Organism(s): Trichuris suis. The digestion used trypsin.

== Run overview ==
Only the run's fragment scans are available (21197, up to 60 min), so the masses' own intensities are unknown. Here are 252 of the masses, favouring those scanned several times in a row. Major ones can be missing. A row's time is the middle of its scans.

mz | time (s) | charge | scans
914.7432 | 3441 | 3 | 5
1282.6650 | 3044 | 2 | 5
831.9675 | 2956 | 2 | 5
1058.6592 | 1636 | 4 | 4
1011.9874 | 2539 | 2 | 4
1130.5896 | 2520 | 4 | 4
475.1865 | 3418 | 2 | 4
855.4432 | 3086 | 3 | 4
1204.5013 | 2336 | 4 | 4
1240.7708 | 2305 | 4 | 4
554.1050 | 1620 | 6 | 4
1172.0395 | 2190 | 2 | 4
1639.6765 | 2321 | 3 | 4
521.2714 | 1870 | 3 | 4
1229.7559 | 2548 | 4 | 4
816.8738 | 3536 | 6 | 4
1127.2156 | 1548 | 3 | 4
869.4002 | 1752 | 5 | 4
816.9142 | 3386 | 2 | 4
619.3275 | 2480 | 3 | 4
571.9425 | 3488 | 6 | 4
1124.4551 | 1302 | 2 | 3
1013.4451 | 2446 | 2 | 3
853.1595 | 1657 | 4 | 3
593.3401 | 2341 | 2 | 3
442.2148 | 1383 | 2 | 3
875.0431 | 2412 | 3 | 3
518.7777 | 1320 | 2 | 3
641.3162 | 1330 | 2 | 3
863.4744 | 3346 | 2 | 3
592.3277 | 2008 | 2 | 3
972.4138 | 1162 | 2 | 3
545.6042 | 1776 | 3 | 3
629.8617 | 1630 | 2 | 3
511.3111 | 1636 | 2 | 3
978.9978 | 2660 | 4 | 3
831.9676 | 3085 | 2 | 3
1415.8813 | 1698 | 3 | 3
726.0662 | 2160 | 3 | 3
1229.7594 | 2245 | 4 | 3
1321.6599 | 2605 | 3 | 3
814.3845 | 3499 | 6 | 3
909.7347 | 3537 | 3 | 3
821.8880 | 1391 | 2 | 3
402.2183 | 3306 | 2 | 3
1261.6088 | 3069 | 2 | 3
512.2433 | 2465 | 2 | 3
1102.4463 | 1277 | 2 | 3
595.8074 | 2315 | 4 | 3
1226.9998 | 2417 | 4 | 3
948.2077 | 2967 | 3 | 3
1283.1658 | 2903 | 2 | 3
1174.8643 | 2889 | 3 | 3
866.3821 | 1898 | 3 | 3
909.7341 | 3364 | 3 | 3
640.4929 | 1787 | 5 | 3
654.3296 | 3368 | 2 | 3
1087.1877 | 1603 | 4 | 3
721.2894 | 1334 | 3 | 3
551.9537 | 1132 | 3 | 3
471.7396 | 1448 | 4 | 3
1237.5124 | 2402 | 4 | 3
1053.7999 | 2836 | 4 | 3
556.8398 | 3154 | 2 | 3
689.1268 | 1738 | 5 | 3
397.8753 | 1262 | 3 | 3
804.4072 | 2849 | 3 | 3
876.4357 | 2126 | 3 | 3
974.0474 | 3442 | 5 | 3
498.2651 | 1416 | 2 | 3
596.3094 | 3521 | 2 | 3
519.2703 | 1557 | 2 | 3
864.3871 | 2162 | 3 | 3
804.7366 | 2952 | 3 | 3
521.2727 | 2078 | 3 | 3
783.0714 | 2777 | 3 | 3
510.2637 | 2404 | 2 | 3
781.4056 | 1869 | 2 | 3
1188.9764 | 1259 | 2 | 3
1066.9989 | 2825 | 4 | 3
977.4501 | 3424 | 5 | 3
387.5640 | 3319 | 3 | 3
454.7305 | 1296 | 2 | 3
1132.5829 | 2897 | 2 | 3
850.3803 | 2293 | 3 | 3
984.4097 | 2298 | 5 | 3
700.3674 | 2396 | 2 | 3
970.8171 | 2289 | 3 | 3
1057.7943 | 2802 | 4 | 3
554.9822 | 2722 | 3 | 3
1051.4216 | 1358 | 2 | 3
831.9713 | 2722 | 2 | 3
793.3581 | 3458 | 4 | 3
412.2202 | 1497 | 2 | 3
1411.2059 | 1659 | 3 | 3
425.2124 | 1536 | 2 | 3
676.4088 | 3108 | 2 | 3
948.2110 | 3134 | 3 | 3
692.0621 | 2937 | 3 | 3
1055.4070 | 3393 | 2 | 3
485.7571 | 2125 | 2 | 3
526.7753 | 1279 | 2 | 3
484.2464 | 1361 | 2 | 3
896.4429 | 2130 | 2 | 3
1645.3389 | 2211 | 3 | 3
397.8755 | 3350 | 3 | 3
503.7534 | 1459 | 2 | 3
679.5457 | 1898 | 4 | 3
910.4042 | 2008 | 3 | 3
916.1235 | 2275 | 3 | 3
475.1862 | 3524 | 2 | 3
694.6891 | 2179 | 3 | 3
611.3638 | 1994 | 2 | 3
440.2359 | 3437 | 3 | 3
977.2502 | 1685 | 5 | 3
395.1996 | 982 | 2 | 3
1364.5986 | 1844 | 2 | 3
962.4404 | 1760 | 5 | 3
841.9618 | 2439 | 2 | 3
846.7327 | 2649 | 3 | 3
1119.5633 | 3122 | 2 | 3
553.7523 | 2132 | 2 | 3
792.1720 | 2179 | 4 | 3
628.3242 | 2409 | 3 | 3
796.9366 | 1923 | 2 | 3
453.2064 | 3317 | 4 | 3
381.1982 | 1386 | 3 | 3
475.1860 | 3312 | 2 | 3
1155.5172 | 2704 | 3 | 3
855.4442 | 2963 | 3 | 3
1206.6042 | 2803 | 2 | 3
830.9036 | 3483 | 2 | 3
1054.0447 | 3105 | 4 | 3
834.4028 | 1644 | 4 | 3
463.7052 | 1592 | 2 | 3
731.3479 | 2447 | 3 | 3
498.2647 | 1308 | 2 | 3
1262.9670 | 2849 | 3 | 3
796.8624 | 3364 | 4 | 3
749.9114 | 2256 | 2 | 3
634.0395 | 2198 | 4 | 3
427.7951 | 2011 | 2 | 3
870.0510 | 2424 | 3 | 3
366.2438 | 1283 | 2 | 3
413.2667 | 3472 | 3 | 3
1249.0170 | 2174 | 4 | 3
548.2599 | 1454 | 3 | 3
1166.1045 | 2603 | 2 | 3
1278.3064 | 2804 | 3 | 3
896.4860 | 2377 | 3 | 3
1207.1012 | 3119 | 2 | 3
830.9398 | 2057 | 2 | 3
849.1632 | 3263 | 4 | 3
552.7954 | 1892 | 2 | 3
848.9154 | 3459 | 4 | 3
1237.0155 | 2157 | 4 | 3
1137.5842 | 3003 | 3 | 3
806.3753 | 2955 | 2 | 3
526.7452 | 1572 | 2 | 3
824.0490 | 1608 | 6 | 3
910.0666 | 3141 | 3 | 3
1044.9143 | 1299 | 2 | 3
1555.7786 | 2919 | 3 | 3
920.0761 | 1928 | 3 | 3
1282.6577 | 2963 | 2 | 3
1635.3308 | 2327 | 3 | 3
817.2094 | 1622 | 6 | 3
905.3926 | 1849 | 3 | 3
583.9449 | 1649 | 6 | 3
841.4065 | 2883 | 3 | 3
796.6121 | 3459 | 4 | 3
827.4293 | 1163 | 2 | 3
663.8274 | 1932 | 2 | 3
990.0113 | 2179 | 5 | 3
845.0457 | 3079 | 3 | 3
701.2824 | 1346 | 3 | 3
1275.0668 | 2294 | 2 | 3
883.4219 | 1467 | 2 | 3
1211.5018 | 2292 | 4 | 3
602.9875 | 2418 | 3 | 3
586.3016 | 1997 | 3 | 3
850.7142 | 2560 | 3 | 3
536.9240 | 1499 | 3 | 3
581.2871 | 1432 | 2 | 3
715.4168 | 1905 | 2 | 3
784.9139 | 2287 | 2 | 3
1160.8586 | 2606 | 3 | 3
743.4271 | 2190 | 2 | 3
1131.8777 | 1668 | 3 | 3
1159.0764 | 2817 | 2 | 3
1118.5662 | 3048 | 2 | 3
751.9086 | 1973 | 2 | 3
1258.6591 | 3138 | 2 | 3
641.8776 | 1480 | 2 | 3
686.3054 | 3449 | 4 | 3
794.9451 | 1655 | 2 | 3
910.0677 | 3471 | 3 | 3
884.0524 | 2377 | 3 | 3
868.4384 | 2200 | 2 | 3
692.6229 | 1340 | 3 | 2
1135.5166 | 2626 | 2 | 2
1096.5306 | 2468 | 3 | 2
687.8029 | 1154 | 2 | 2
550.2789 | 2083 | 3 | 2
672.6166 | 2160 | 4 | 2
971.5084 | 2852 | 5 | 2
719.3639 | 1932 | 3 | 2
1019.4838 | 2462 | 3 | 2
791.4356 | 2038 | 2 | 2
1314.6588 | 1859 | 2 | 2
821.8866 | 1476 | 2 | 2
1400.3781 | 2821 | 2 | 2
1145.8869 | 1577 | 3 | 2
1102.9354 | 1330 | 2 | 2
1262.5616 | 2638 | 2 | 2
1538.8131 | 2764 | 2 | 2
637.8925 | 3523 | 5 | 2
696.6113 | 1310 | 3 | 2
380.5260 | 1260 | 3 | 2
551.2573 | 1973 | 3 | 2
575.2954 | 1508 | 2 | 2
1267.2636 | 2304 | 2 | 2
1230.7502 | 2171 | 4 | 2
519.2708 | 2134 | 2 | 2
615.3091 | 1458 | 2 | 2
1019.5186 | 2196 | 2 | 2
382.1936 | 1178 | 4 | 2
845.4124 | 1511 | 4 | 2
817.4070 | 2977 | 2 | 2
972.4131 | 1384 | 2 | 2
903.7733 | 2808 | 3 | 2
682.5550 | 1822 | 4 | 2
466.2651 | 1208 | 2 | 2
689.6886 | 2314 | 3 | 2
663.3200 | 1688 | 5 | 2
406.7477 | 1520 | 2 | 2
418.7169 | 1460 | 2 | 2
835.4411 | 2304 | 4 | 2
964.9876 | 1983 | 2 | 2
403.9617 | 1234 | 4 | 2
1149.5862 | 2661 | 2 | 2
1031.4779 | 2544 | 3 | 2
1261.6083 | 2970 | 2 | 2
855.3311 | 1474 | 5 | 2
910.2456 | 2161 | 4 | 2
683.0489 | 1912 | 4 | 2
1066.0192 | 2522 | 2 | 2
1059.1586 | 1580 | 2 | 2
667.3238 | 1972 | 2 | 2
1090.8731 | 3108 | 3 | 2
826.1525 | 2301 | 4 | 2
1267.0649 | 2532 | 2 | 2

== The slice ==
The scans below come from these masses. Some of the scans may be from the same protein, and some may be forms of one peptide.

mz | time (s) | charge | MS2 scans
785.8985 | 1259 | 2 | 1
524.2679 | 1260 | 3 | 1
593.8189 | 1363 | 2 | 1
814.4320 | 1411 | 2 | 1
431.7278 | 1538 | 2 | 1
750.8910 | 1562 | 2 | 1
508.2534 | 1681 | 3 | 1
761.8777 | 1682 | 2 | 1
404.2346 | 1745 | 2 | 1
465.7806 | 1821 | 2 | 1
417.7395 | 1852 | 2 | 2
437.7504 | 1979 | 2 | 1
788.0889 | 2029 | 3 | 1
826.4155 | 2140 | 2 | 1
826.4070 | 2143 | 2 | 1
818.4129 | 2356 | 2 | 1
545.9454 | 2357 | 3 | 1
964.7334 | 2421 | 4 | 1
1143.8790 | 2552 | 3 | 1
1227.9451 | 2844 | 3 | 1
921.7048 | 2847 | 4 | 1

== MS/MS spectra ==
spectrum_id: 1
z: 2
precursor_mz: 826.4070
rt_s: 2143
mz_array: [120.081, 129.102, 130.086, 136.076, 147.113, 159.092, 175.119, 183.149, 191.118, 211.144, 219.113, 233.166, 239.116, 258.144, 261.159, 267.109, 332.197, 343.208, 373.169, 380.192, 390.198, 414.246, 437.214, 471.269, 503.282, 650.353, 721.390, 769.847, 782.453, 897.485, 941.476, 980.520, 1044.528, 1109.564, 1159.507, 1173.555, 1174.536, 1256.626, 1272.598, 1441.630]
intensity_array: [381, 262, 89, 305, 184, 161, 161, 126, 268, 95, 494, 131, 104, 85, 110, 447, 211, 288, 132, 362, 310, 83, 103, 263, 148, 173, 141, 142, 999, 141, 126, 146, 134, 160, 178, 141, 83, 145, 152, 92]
Assignments: y1 +R 175.119 | y3 +PA 343.208 | y4 +A 414.246 | y5 +G 471.269 | y8 +PTL 782.453 | y9 +D 897.485 | y11 +EM[+15.9949] 1173.555 | b2 +AF 219.113 | b3 +L 332.197 | y10-CH4SO 980.520 | y11-CH4SO 1109.564 | y12-CH4SO 1256.626 | a2 191.118 | int(FL-CO) 233.166 | int(FL) 261.159 | imm F 120.081
Leading candidate: AFLFEM[+15.9949]DPTLGAPAR (probable)
From: Uncharacterized protein (M514_26418, A0A085MW20)

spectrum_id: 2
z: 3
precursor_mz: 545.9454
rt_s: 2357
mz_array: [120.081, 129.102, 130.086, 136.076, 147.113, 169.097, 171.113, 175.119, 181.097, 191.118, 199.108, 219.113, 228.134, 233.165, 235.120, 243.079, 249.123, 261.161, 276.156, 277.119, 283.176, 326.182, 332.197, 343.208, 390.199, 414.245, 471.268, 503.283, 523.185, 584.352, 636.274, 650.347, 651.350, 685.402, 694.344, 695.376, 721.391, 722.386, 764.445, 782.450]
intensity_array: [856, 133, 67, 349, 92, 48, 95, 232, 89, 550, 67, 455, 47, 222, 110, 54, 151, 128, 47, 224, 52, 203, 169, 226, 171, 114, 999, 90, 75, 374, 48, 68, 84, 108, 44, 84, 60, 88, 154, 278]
Against scan 1, the neutral mass is about 15.99 Da lighter. Shared peaks include that scan's b2, b3, y1, y3, y4, y5 and y8.
Assignments: y1 +R 175.119 | y3 +PA 343.208 | y4 +A 414.245 | y5 +G 471.268 | y6 +L 584.352 | y7 +T 685.402 | y8 +P 782.450 | b2 +AF 219.113 | b3 +L 332.197 | y3-NH3 326.182 | y8-H2O 764.445 | a2 191.118 | int(AP) 169.097 | int(LG) 171.113 | int(PT-H2O) 181.097 | int(PT) 199.108 | int(FL-CO) 233.165 | int(FE-CO) 249.123 | int(FL) 261.161 | int(FE) 277.119 | int(LFE) 390.199 | int(FEMD) 523.185 | imm F 120.081
Leading candidate: AFLFEMDPTLGAPAR (secure)
From: Uncharacterized protein (M514_26418, A0A085MW20)

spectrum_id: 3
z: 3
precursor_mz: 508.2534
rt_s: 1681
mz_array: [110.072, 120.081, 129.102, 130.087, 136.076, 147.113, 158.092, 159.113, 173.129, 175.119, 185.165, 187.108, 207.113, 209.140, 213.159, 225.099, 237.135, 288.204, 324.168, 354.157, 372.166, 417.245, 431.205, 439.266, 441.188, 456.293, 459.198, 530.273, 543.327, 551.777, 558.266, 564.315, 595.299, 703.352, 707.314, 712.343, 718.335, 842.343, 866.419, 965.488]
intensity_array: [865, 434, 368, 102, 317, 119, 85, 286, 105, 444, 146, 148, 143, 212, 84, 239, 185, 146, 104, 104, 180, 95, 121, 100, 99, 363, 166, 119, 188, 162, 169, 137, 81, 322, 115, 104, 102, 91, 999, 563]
Assignments: y1 +R 175.119 | y2 +L 288.204 | y4 +PA 456.293 | y5 +S 543.327 | y6 +C[+57.0215] 703.352 | y7 +Y 866.419 | y8 +V 965.488 | y9^2 +H 551.777 | y10^2 +S 595.299 | y12^2 +SF 712.343 | b2 +VS 187.108 | b5 +FSH 558.266 | y1-NH3 158.092 | y4-NH3 439.266 | a2 159.113 | a5 530.273 | int(HV-CO) 209.140 | int(SH) 225.099 | int(HV) 237.135 | int(SHV) 324.168 | int(FSH-H2O) 354.157 | int(FSH) 372.166 | int(SFSH) 459.198 | imm H 110.072 | imm F 120.081 | imm Y 136.076
Leading candidate: VSFSHVYC[+57.0215]SPALR (secure)
From: Uncharacterized protein (M514_26418, A0A085MW20)

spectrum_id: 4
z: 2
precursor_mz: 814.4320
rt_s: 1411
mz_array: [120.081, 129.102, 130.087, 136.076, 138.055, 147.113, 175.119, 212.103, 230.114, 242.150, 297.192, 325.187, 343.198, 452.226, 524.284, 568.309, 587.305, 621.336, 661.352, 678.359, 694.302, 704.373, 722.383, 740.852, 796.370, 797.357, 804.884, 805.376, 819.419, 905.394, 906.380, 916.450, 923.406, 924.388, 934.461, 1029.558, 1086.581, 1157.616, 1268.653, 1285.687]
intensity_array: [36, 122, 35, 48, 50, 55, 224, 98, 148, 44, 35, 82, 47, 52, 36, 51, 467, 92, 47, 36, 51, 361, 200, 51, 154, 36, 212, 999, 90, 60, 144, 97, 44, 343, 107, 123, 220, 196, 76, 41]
Assignments: y1 +K 147.113 | y5 661.352 | y7 +SA 819.419 | y9 +PI 1029.558 | y10 +G 1086.581 | y11 +A 1157.616 | b3 +GAT 230.114 | b4 +L 343.198 | y1-H2O 129.102 | y1-NH3 130.087 | y12-NH3 1268.653 | b3-H2O 212.103 | b4-H2O 325.187 | b6-H2O 524.284 | b8-H2O 678.359
Leading candidate: GATLQAGPISAEEQKK (probable)
From: Uncharacterized protein (M514_26418, A0A085MW20)
Further peaks fit a co-eluting peptide: QC[+57.0215]FTRPDTPSYVR/2 at m/z 813.89, with y1 175.119 | y5 621.336 | y6 722.383 | b7 905.394 | y8 934.461

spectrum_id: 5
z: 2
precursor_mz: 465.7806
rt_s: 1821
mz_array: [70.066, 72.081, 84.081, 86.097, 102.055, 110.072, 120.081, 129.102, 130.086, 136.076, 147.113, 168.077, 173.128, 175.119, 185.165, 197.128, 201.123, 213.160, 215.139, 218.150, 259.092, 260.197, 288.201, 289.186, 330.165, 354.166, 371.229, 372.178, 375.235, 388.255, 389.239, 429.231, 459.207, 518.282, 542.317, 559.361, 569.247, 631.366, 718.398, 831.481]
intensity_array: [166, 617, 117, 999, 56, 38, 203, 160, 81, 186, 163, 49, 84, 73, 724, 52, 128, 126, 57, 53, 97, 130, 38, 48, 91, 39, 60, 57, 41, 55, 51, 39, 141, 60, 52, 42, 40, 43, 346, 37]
Assignments: y1 +K 147.113 | y2 +L 260.197 | y3 +E 389.239 | y4 +E 518.282 | y5 +L 631.366 | y6 +S 718.398 | y7 +I 831.481 | b2 +VI 213.160 | b5 +SLE 542.317 | y1-H2O 129.102 | y1-NH3 130.086 | y3-H2O 371.229 | a2 185.165 | int(IS-CO) 173.128 | int(IS) 201.123 | int(EE) 259.092 | int(SLE) 330.165 | int(LEE-H2O) 354.166 | int(LEE) 372.178 | int(SLEE) 459.207 | imm V 72.081 | imm K-NH3 84.081 | imm L/I 86.097 | imm E 102.055
Leading candidate: VISLEELK (secure)
From: Uncharacterized protein (M514_26418, A0A085MW20)

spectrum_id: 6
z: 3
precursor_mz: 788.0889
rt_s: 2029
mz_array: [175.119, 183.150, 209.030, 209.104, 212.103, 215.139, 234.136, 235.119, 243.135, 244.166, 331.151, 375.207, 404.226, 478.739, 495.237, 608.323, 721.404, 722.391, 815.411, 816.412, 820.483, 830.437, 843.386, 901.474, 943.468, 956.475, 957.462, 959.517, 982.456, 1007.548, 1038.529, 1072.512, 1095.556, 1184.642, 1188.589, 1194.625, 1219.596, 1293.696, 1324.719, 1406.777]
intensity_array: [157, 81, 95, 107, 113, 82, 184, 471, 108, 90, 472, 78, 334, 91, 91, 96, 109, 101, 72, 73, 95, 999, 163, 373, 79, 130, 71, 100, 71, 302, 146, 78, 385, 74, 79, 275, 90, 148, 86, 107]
Assignments: y1 +R 175.119 | y4 +AAS 404.226 | y8 830.437 | y9 +A 901.474 | y10 +H 1038.529 | y11 +G 1095.556 | y12 +V 1194.625 | y13 +V 1293.696 | y14 +L 1406.777 | y19^2 1007.548 | b2 +HP 235.119 | b7 843.386 | b8 +I 956.475 | b8^2 478.739 | b12 1324.719 | b3-H2O 331.151 | b13-H2O^2 722.391 | int(HA) 209.104 | int(PN) 212.103 | int(TL) 215.139 | int(NPPW) 495.237 | int(PPWNI) 608.323 | int(PPWNIL) 721.404
Leading candidate: HPNPPWNILVVGHAPTLDAASR (secure)
From: Uncharacterized protein (M514_26418, A0A085MW20)

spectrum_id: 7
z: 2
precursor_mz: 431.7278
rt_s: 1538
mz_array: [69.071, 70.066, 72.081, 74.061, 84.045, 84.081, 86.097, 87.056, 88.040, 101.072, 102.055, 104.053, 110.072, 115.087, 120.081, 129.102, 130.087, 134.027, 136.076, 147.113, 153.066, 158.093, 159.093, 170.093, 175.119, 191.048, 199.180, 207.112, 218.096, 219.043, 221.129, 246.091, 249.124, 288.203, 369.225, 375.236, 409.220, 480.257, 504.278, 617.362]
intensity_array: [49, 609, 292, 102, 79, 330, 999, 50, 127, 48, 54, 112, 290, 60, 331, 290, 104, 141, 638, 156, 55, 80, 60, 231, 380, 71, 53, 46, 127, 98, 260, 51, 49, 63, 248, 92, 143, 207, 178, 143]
Assignments: y1 +R 175.119 | y2 +I 288.203 | y3 +S 375.236 | y4 +E 504.278 | y5 +I 617.362 | b2 +NM 246.091 | y1-NH3 158.093 | a1 87.056 | a2 218.096 | imm E-H2O 84.045 | imm L/I 86.097 | imm E 102.055 | imm M 104.053
Leading candidate: NMIESIR (probable)
From: Uncharacterized protein (M513_00271, A0A085MPG2)

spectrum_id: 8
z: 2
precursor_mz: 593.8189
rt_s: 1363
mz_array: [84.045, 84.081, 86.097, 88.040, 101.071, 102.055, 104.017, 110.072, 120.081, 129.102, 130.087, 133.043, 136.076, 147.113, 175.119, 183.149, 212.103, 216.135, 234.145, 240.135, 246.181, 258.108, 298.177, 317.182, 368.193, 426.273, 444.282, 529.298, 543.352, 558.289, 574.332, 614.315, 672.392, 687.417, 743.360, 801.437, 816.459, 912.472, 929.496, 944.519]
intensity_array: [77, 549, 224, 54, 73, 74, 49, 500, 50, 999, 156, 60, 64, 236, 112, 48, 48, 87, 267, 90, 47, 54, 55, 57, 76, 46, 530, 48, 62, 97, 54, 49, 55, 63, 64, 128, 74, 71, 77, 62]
Assignments: y1 +K 147.113 | y2 +S 234.145 | y4 +PL 444.282 | y5 +V 543.352 | y6 +E 672.392 | y7 +E 801.437 | y8 +Q 929.496 | y9^2 +K 529.298 | b6 743.360 | y1-H2O 129.102 | y1-NH3 130.087 | y2-H2O 216.135 | y4-H2O 426.273 | y8-NH3 912.472 | b2-H2O 240.135 | b3-H2O 368.193 | a1 102.055 | int(QE) 258.108 | int(PLS) 298.177 | imm E-H2O 84.045 | imm K-NH3 84.081 | imm L/I 86.097 | imm Q 101.071
Leading candidate: [+42.0106]-SKQEEVPLSK (secure)
From: Uncharacterized protein (M514_26418, A0A085MW20)

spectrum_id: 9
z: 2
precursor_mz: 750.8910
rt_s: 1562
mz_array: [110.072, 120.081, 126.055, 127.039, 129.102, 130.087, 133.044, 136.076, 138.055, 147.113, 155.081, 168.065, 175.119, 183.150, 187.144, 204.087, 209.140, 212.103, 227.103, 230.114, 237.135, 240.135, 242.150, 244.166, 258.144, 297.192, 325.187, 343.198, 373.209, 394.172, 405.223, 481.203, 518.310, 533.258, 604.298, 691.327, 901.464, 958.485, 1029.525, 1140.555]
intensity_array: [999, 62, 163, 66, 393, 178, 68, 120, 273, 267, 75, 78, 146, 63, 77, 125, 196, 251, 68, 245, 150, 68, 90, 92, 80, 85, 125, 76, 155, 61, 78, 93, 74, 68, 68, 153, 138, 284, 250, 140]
Assignments: y1 +K 147.113 | y4 +EEQ 533.258 | y5 +A 604.298 | y6 +S 691.327 | y8 +PI 901.464 | y9 +G 958.485 | y10 +A 1029.525 | b3 +GAT 230.114 | b4 +L 343.198 | y1-H2O 129.102 | y1-NH3 130.087 | y2-NH3 258.144 | y11-NH3 1140.555 | b3-H2O 212.103 | b4-H2O 325.187
Leading candidate: GATLQAGPISAEEQK via the M+1 peak (secure)
From: Uncharacterized protein (M514_26418, A0A085MW20)

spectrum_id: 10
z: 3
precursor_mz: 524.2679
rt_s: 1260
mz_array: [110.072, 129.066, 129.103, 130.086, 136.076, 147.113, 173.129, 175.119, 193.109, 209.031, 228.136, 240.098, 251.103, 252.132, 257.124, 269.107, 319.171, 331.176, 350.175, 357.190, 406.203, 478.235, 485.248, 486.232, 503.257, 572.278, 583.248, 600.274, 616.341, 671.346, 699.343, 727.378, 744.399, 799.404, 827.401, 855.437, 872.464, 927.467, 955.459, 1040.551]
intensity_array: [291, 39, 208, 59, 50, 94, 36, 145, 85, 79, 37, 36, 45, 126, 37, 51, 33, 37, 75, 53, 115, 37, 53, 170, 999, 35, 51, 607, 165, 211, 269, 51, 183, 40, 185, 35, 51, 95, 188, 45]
Assignments: y1 +R 175.119 | y3 +SG 319.171 | y4 +S 406.203 | y5 +P 503.257 | y5^2 252.132 | y6 +L 616.341 | y7 +Q 744.399 | y8 +Q 872.464 | b3 +RAE 357.190 | b4 +E 486.232 | b5 +N 600.274 | b6 +V 699.343 | b6^2 350.175 | b7 +Q 827.401 | b8 +Q 955.459 | b8^2 478.235 | y5-H2O 485.248 | y7-NH3 727.378 | y8-NH3 855.437 | b5-NH3 583.248 | a5 572.278 | a6 671.346 | a7 799.404 | a8 927.467 | int(VQ) 228.136 | int(QQ) 257.124
Leading candidate: RAEENVQQLPSSGR (secure)
From: Uncharacterized protein (M514_26418, A0A085MW20)

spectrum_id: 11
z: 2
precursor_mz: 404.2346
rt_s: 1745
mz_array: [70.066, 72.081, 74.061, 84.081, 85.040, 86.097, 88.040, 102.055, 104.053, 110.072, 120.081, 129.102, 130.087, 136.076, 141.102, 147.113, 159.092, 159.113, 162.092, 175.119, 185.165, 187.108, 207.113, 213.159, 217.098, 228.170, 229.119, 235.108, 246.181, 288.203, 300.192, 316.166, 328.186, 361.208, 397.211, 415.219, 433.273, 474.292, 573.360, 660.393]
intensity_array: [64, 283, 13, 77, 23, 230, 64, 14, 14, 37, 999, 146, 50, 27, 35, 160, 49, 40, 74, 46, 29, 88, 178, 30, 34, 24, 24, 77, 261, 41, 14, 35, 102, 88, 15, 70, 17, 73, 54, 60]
Assignments: y1 +K 147.113 | y2 +V 246.181 | y3 +D 361.208 | y4 +I 474.292 | y5 +V 573.360 | y6 +S 660.393 | b2 +FS 235.108 | y1-H2O 129.102 | y1-NH3 130.087 | y2-H2O 228.170 | b2-H2O 217.098 | b3-H2O 316.166 | a2 207.113 | int(SV-CO) 159.113 | int(VI-CO) 185.165 | int(SV) 187.108 | int(VI) 213.159 | int(ID) 229.119 | int(SVI) 300.192 | int(VID) 328.186 | int(SVID) 415.219 | imm V 72.081 | imm K-NH3 84.081 | imm L/I 86.097 | imm D 88.040 | imm F 120.081
Leading candidate: FSVIDVK (secure)
From: Uncharacterized protein (M514_26418, A0A085MW20)

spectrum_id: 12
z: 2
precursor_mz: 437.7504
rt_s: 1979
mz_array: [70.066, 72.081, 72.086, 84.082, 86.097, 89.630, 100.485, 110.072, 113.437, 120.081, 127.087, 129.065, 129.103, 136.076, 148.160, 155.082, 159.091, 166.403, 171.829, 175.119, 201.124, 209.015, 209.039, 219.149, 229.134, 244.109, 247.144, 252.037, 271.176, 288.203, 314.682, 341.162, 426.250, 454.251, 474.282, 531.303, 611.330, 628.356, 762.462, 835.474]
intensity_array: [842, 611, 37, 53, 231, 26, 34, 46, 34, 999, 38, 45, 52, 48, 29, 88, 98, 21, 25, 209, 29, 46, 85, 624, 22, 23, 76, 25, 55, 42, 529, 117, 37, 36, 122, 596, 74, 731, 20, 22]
Assignments: y1 +R 175.119 | y2 +L 288.203 | y3 +W 474.282 | y4 +G 531.303 | y5 +P 628.356 | y5^2 314.682 | b2 +VF 247.144 | y2-NH3 271.176 | y5-NH3 611.330 | b2-H2O 229.134 | a2 219.149 | int(PG-CO) 127.087 | int(PG) 155.082 | int(GW) 244.109 | int(PGW) 341.162 | imm P 70.066 | imm V 72.081 | imm L/I 86.097 | imm F 120.081 | imm W 159.091
Leading candidate: VFPGWLR (secure)
From: Uncharacterized protein (M514_26418, A0A085MW20)

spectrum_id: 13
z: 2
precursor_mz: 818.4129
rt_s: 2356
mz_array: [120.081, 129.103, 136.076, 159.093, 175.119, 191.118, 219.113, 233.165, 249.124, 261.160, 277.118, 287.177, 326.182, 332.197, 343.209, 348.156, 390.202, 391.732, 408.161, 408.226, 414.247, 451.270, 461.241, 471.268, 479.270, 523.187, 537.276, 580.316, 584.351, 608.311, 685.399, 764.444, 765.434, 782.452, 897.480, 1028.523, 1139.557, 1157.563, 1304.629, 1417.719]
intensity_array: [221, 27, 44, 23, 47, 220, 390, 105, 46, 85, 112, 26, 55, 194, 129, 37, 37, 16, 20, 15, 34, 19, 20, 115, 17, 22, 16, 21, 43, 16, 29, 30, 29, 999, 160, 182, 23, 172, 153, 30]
Same neutral mass as scan 2, at another charge and at about the same time. Recurring here: scan 2's b3, y1, y3, y4, y5, y6, y7 and y8.
Assignments: y1 +R 175.119 | y3 +PA 343.209 | y4 +A 414.247 | y5 +G 471.268 | y6 +L 584.351 | y7 +T 685.399 | y8 +P 782.452 | y8^2 391.732 | y9 +D 897.480 | y10 +M 1028.523 | y11 +E 1157.563 | y12 +F 1304.629 | y13 +L 1417.719 | b2 +AF 219.113 | b3 +L 332.197 | b4 +F 479.270 | b5 +E 608.311 | y3-NH3 326.182 | y8-H2O 764.444 | y11-H2O 1139.557 | a2 191.118 | a4 451.270 | a5 580.316 | int(FL-CO) 233.165 | int(FE-CO) 249.124 | int(FL) 261.160 | int(FE) 277.118 | int(LFE) 390.202 | int(FEM) 408.161 | int(FLF) 408.226 | int(FEMD) 523.187 | imm F 120.081
Leading candidate: AFLFEMDPTLGAPAR (secure)
From: Uncharacterized protein (M514_26418, A0A085MW20)

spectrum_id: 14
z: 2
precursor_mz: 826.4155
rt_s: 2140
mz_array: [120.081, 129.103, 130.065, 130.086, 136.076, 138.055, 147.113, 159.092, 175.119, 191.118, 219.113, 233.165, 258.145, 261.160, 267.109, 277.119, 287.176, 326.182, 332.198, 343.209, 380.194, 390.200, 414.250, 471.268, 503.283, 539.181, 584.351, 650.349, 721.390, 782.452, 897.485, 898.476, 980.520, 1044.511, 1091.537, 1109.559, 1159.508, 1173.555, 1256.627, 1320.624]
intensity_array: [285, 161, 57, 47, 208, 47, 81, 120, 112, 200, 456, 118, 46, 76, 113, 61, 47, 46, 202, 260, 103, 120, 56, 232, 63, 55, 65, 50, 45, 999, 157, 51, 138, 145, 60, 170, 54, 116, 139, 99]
The same precursor as scan 1 and at about the same time. Shared peaks include that scan's b3, y1, y3, y4, y5, y8, y9 and y11.
Assignments: y1 +R 175.119 | y3 +PA 343.209 | y4 +A 414.250 | y5 +G 471.268 | y6 +L 584.351 | y8 +PT 782.452 | y9 +D 897.485 | y10 +M[+15.9949] 1044.511 | y11 +E 1173.555 | y12 +F 1320.624 | b2 +AF 219.113 | b3 +L 332.198 | y3-NH3 326.182 | y10-CH4SO 980.520 | y11-CH4SO 1109.559 | y12-CH4SO 1256.627 | a2 191.118 | int(FL-CO) 233.165 | int(FL) 261.160 | int(FE) 277.119 | int(LFE) 390.200 | int(FEM[+15.9949]D) 539.181 | imm F 120.081
Leading candidate: AFLFEM[+15.9949]DPTLGAPAR (secure)
From: Uncharacterized protein (M514_26418, A0A085MW20)

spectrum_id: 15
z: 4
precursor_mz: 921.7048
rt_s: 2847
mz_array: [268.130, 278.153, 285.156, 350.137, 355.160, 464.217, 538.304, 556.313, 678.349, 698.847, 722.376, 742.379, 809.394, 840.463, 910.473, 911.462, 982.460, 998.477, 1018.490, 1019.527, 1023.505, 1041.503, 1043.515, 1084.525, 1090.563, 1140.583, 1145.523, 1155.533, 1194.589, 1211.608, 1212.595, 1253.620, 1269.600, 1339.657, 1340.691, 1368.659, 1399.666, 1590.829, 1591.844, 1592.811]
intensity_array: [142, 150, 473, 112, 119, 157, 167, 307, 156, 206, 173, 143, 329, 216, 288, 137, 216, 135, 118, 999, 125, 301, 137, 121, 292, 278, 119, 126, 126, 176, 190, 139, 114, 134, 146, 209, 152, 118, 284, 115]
Assignments: y2 +MK 278.153 | y4 +AD 464.217 | y6 +TI 678.349 | y7 +M 809.394 | y9 +PI 1019.527 | y10 +A 1090.563 | y11 +Y 1253.620 | y12 +D 1368.659 | b3 +NGL 285.156 | b8 840.463 | b3-NH3 268.130 | int(GYE) 350.137 | int(PQE) 355.160 | int(PPFLT) 556.313
Leading candidate: NGLPPFLTPQEMVAQGYEVEIDYAPIMTIADMK via the M+2 peak (probable)
From: Uncharacterized protein (M514_26418, A0A085MW20)

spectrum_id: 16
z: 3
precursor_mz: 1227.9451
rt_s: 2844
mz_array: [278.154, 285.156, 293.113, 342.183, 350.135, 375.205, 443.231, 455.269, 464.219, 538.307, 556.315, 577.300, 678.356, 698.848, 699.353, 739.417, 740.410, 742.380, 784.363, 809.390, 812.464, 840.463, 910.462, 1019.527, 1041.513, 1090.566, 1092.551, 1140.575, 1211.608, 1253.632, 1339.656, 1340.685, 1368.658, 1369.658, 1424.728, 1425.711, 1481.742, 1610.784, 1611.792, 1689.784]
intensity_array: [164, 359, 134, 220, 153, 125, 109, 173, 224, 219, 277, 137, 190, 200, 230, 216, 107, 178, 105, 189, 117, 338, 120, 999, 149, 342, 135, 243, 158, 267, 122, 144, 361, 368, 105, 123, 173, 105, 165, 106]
Assignments: y2 +MK 278.154 | y4 +AD 464.219 | y5 +I 577.300 | y6 +T 678.356 | y7 +M 809.390 | y9 +PI 1019.527 | y10 +A 1090.566 | y11 +Y 1253.632 | y12 +D 1368.658 | y13 +I 1481.742 | y14 +E 1610.784 | b3 +NGL 285.156 | b7 739.417 | b8 +T 840.463 | b13 1424.728 | a8 812.464 | int(YE) 293.113 | int(PPF) 342.183 | int(GYE) 350.135 | int(PIMT) 443.231 | int(LPPF) 455.269 | int(PPFLT) 556.315 | y12 M+1 1369.658 | y14 M+1 1611.792
Leading candidate: NGLPPFLTPQEMVAQGYEVEIDYAPIMTIADMK (probable)
From: Uncharacterized protein (M514_26418, A0A085MW20)

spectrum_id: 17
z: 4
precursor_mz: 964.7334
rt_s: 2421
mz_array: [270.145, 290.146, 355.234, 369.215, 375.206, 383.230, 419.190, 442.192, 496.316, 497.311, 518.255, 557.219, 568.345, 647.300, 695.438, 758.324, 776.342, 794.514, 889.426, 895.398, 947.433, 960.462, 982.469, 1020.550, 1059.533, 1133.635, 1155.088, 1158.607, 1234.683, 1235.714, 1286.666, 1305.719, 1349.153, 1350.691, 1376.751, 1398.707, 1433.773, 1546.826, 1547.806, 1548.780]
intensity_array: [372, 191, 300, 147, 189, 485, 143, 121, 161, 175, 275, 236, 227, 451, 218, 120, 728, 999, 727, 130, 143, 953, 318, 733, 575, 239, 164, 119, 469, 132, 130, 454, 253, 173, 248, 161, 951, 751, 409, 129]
Assignments: y2 +DR 290.146 | y3 +E 419.190 | y4 +V 518.255 | y5 +E 647.300 | y6 +E 776.342 | y7 +L 889.426 | y8 +A 960.462 | y9 +V 1059.533 | y10 +V 1158.607 | y12 +GA 1286.666 | b7 695.438 | b8 +V 794.514 | b12 1235.714 | b21^2 1155.088 | b25^2 1349.153 | b26^2 +V 1398.707 | y6-H2O 758.324 | int(PTA) 270.145 | int(PTAV) 369.215 | int(PSEQ) 442.192 | int(PSEQD) 557.219
Leading candidate: LIAKPTAVPSEQDMNQMGLHFPYGAVVALEEVEDR via the M+1 peak (probable)
From: Uncharacterized protein (M514_26418, A0A085MW20)

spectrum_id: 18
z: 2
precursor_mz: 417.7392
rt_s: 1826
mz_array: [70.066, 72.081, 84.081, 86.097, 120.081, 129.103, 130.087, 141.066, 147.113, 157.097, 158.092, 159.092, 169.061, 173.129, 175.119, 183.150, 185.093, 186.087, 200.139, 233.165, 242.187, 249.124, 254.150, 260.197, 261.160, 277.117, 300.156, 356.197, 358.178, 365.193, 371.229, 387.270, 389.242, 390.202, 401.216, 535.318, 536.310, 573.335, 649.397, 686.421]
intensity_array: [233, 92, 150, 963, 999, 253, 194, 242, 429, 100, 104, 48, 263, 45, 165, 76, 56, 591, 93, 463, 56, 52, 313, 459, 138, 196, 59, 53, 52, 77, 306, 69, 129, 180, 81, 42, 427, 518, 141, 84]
Assignments: y1 +K 147.113 | y2 +L 260.197 | y3 +E 389.242 | y4 +F 536.310 | y5 +I 649.397 | b2 +AN 186.087 | y1-H2O 129.103 | y1-NH3 130.087 | y2-H2O 242.187 | y3-H2O 371.229 | b2-NH3 169.061 | a2 158.092 | int(IF-CO) 233.165 | int(FE-CO) 249.124 | int(IF) 261.160 | int(FE) 277.117 | int(IFE) 390.202 | imm K-NH3 84.081 | imm L/I 86.097 | imm F 120.081
Leading candidate: ANIFELK (secure)
From: Uncharacterized protein (M514_26418, A0A085MW20)

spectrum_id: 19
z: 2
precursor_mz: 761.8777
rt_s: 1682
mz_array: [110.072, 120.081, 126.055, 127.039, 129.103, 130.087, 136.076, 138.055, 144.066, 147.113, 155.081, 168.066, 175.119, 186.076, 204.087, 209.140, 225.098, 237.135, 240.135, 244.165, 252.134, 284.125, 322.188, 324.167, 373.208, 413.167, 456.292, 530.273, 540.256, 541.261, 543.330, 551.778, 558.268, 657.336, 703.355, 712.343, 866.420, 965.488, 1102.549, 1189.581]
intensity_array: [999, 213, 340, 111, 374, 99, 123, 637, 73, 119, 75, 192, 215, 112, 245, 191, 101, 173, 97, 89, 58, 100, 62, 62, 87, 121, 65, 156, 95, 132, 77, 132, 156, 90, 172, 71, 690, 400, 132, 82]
Same neutral mass as scan 3, in a different charge state and at about the same time. Recurring here: scan 3's y1, y4, y5, y6, y7, y8, y9^2 and y12^2.
Assignments: y1 +R 175.119 | y4 +PAL 456.292 | y5 +S 543.330 | y6 +C[+57.0215] 703.355 | y7 +Y 866.420 | y8 +V 965.488 | y9 +H 1102.549 | y9^2 551.778 | y10 +S 1189.581 | y12^2 +SF 712.343 | b5 558.268 | b6 +V 657.336 | b5-H2O 540.256 | a5 530.273 | int(HV-CO) 209.140 | int(SH) 225.098 | int(HV) 237.135 | int(SHV) 324.167 | imm H 110.072 | imm F 120.081 | imm Y 136.076
Leading candidate: VSFSHVYC[+57.0215]SPALR (secure)
From: Uncharacterized protein (M514_26418, A0A085MW20)

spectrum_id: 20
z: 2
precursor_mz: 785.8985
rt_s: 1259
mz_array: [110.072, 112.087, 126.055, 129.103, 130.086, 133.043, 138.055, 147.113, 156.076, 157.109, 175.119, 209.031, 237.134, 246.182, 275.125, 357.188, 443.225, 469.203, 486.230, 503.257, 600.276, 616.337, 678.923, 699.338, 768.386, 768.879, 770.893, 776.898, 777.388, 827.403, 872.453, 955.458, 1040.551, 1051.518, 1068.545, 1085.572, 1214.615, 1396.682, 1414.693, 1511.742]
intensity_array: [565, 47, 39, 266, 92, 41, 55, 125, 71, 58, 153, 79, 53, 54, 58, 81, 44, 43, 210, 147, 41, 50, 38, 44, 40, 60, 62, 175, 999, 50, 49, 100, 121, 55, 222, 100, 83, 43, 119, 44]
The same neutral mass as scan 10, at another charge and at about the same time. Recurring here: that scan's b5, b6, b7, b8, y1, y5, y6 and y8.
Assignments: y1 +R 175.119 | y5 503.257 | y6 +L 616.337 | y8 +QQ 872.453 | y10 +NV 1085.572 | y11 +E 1214.615 | y13 +AE 1414.693 | b3 +RAE 357.188 | b4 +E 486.230 | b5 +N 600.276 | b6 +V 699.338 | b7 +Q 827.403 | b8 +Q 955.458 | b9 +L 1068.545 | b13 1396.682 | y1-H2O 157.109 | b4-NH3 469.203 | b9-NH3 1051.518 | a9 1040.551 | precursor-H2O^2 776.898 | precursor-NH3^2 777.388 | imm R-NH3 112.087
Leading candidate: RAEENVQQLPSSGR (secure)
From: Uncharacterized protein (M514_26418, A0A085MW20)

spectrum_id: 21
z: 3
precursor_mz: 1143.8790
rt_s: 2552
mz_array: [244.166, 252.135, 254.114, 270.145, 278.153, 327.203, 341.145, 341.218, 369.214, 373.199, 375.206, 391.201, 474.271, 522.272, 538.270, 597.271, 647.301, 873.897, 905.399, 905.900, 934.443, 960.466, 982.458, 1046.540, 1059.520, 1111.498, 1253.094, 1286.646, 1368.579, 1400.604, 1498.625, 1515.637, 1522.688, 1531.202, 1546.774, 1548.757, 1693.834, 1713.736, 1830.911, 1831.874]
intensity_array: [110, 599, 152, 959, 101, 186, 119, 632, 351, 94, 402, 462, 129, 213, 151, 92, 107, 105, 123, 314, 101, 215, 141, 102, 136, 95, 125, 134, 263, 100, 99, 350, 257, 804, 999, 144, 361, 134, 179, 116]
Assignments: y5 647.301 | y8 +ALE 960.466 | y9 +V 1059.520 | y12 +GAV 1286.646 | y14 +PY 1546.774 | y15 +F 1693.834 | y16 +H 1830.911 | y22^2 1253.094 | y27^2 1531.202 | b3 +PTA 270.145 | b4 +V 369.214 | y27-NH3^2 1522.688 | b3-H2O 252.135 | a4 341.218 | int(GAVV) 327.203 | int(YGAV) 391.201
Leading candidate: PTAVPSEQDMNQMGLHFPYGAVVALEEVEDR (probable)
From: Uncharacterized protein (M514_26418, A0A085MW20)

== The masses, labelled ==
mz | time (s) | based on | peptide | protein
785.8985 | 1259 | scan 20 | RAEENVQQLPSSGR | Uncharacterized protein (A0A085MW20)
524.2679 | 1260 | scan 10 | RAEENVQQLPSSGR | Uncharacterized protein (A0A085MW20)
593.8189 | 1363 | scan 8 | [+42.0106]-SKQEEVPLSK | Uncharacterized protein (A0A085MW20)
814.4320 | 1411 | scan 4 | GATLQAGPISAEEQKK | Uncharacterized protein (A0A085MW20)
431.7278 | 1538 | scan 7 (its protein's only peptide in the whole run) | NMIESIR | Uncharacterized protein (A0A085MPG2) (rests on one peptide)
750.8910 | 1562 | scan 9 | GATLQAGPISAEEQK via the M+1 peak | Uncharacterized protein (A0A085MW20)
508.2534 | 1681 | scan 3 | VSFSHVYC[+57.0215]SPALR | Uncharacterized protein (A0A085MW20)
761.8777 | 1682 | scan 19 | VSFSHVYC[+57.0215]SPALR | Uncharacterized protein (A0A085MW20)
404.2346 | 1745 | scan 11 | FSVIDVK | Uncharacterized protein (A0A085MW20)
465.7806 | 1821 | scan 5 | VISLEELK | Uncharacterized protein (A0A085MW20)
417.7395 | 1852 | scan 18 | ANIFELK | Uncharacterized protein (A0A085MW20)
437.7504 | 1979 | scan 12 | VFPGWLR | Uncharacterized protein (A0A085MW20)
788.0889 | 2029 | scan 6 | HPNPPWNILVVGHAPTLDAASR | Uncharacterized protein (A0A085MW20)
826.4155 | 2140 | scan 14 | AFLFEM[+15.9949]DPTLGAPAR | Uncharacterized protein (A0A085MW20)
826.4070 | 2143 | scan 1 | AFLFEM[+15.9949]DPTLGAPAR | Uncharacterized protein (A0A085MW20)
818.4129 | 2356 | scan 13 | AFLFEMDPTLGAPAR | Uncharacterized protein (A0A085MW20)
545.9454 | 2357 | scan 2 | AFLFEMDPTLGAPAR | Uncharacterized protein (A0A085MW20)
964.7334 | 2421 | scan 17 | LIAKPTAVPSEQDMNQMGLHFPYGAVVALEEVEDR via the M+1 peak | Uncharacterized protein (A0A085MW20)
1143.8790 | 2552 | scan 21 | PTAVPSEQDMNQMGLHFPYGAVVALEEVEDR | Uncharacterized protein (A0A085MW20)
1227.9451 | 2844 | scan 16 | NGLPPFLTPQEMVAQGYEVEIDYAPIMTIADMK | Uncharacterized protein (A0A085MW20)
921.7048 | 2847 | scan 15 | NGLPPFLTPQEMVAQGYEVEIDYAPIMTIADMK via the M+2 peak | Uncharacterized protein (A0A085MW20)

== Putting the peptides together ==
- Scans 1, 2, 3, 4, 5, 6, 8, 9, 10, 11, 12, 13, 14, 15, 16, 17, 18, 19, 20 and 21: 14 peptides of Uncharacterized protein (M514_26418, A0A085MW20). These scans cover residues 1001-1007, 1014-1029, 1040-1053, 1067-1073, 1129-1141, 1175-1207, 1233-1254, 1256-1290, 1635-1659 and 1671-1685 of its 1857 residues.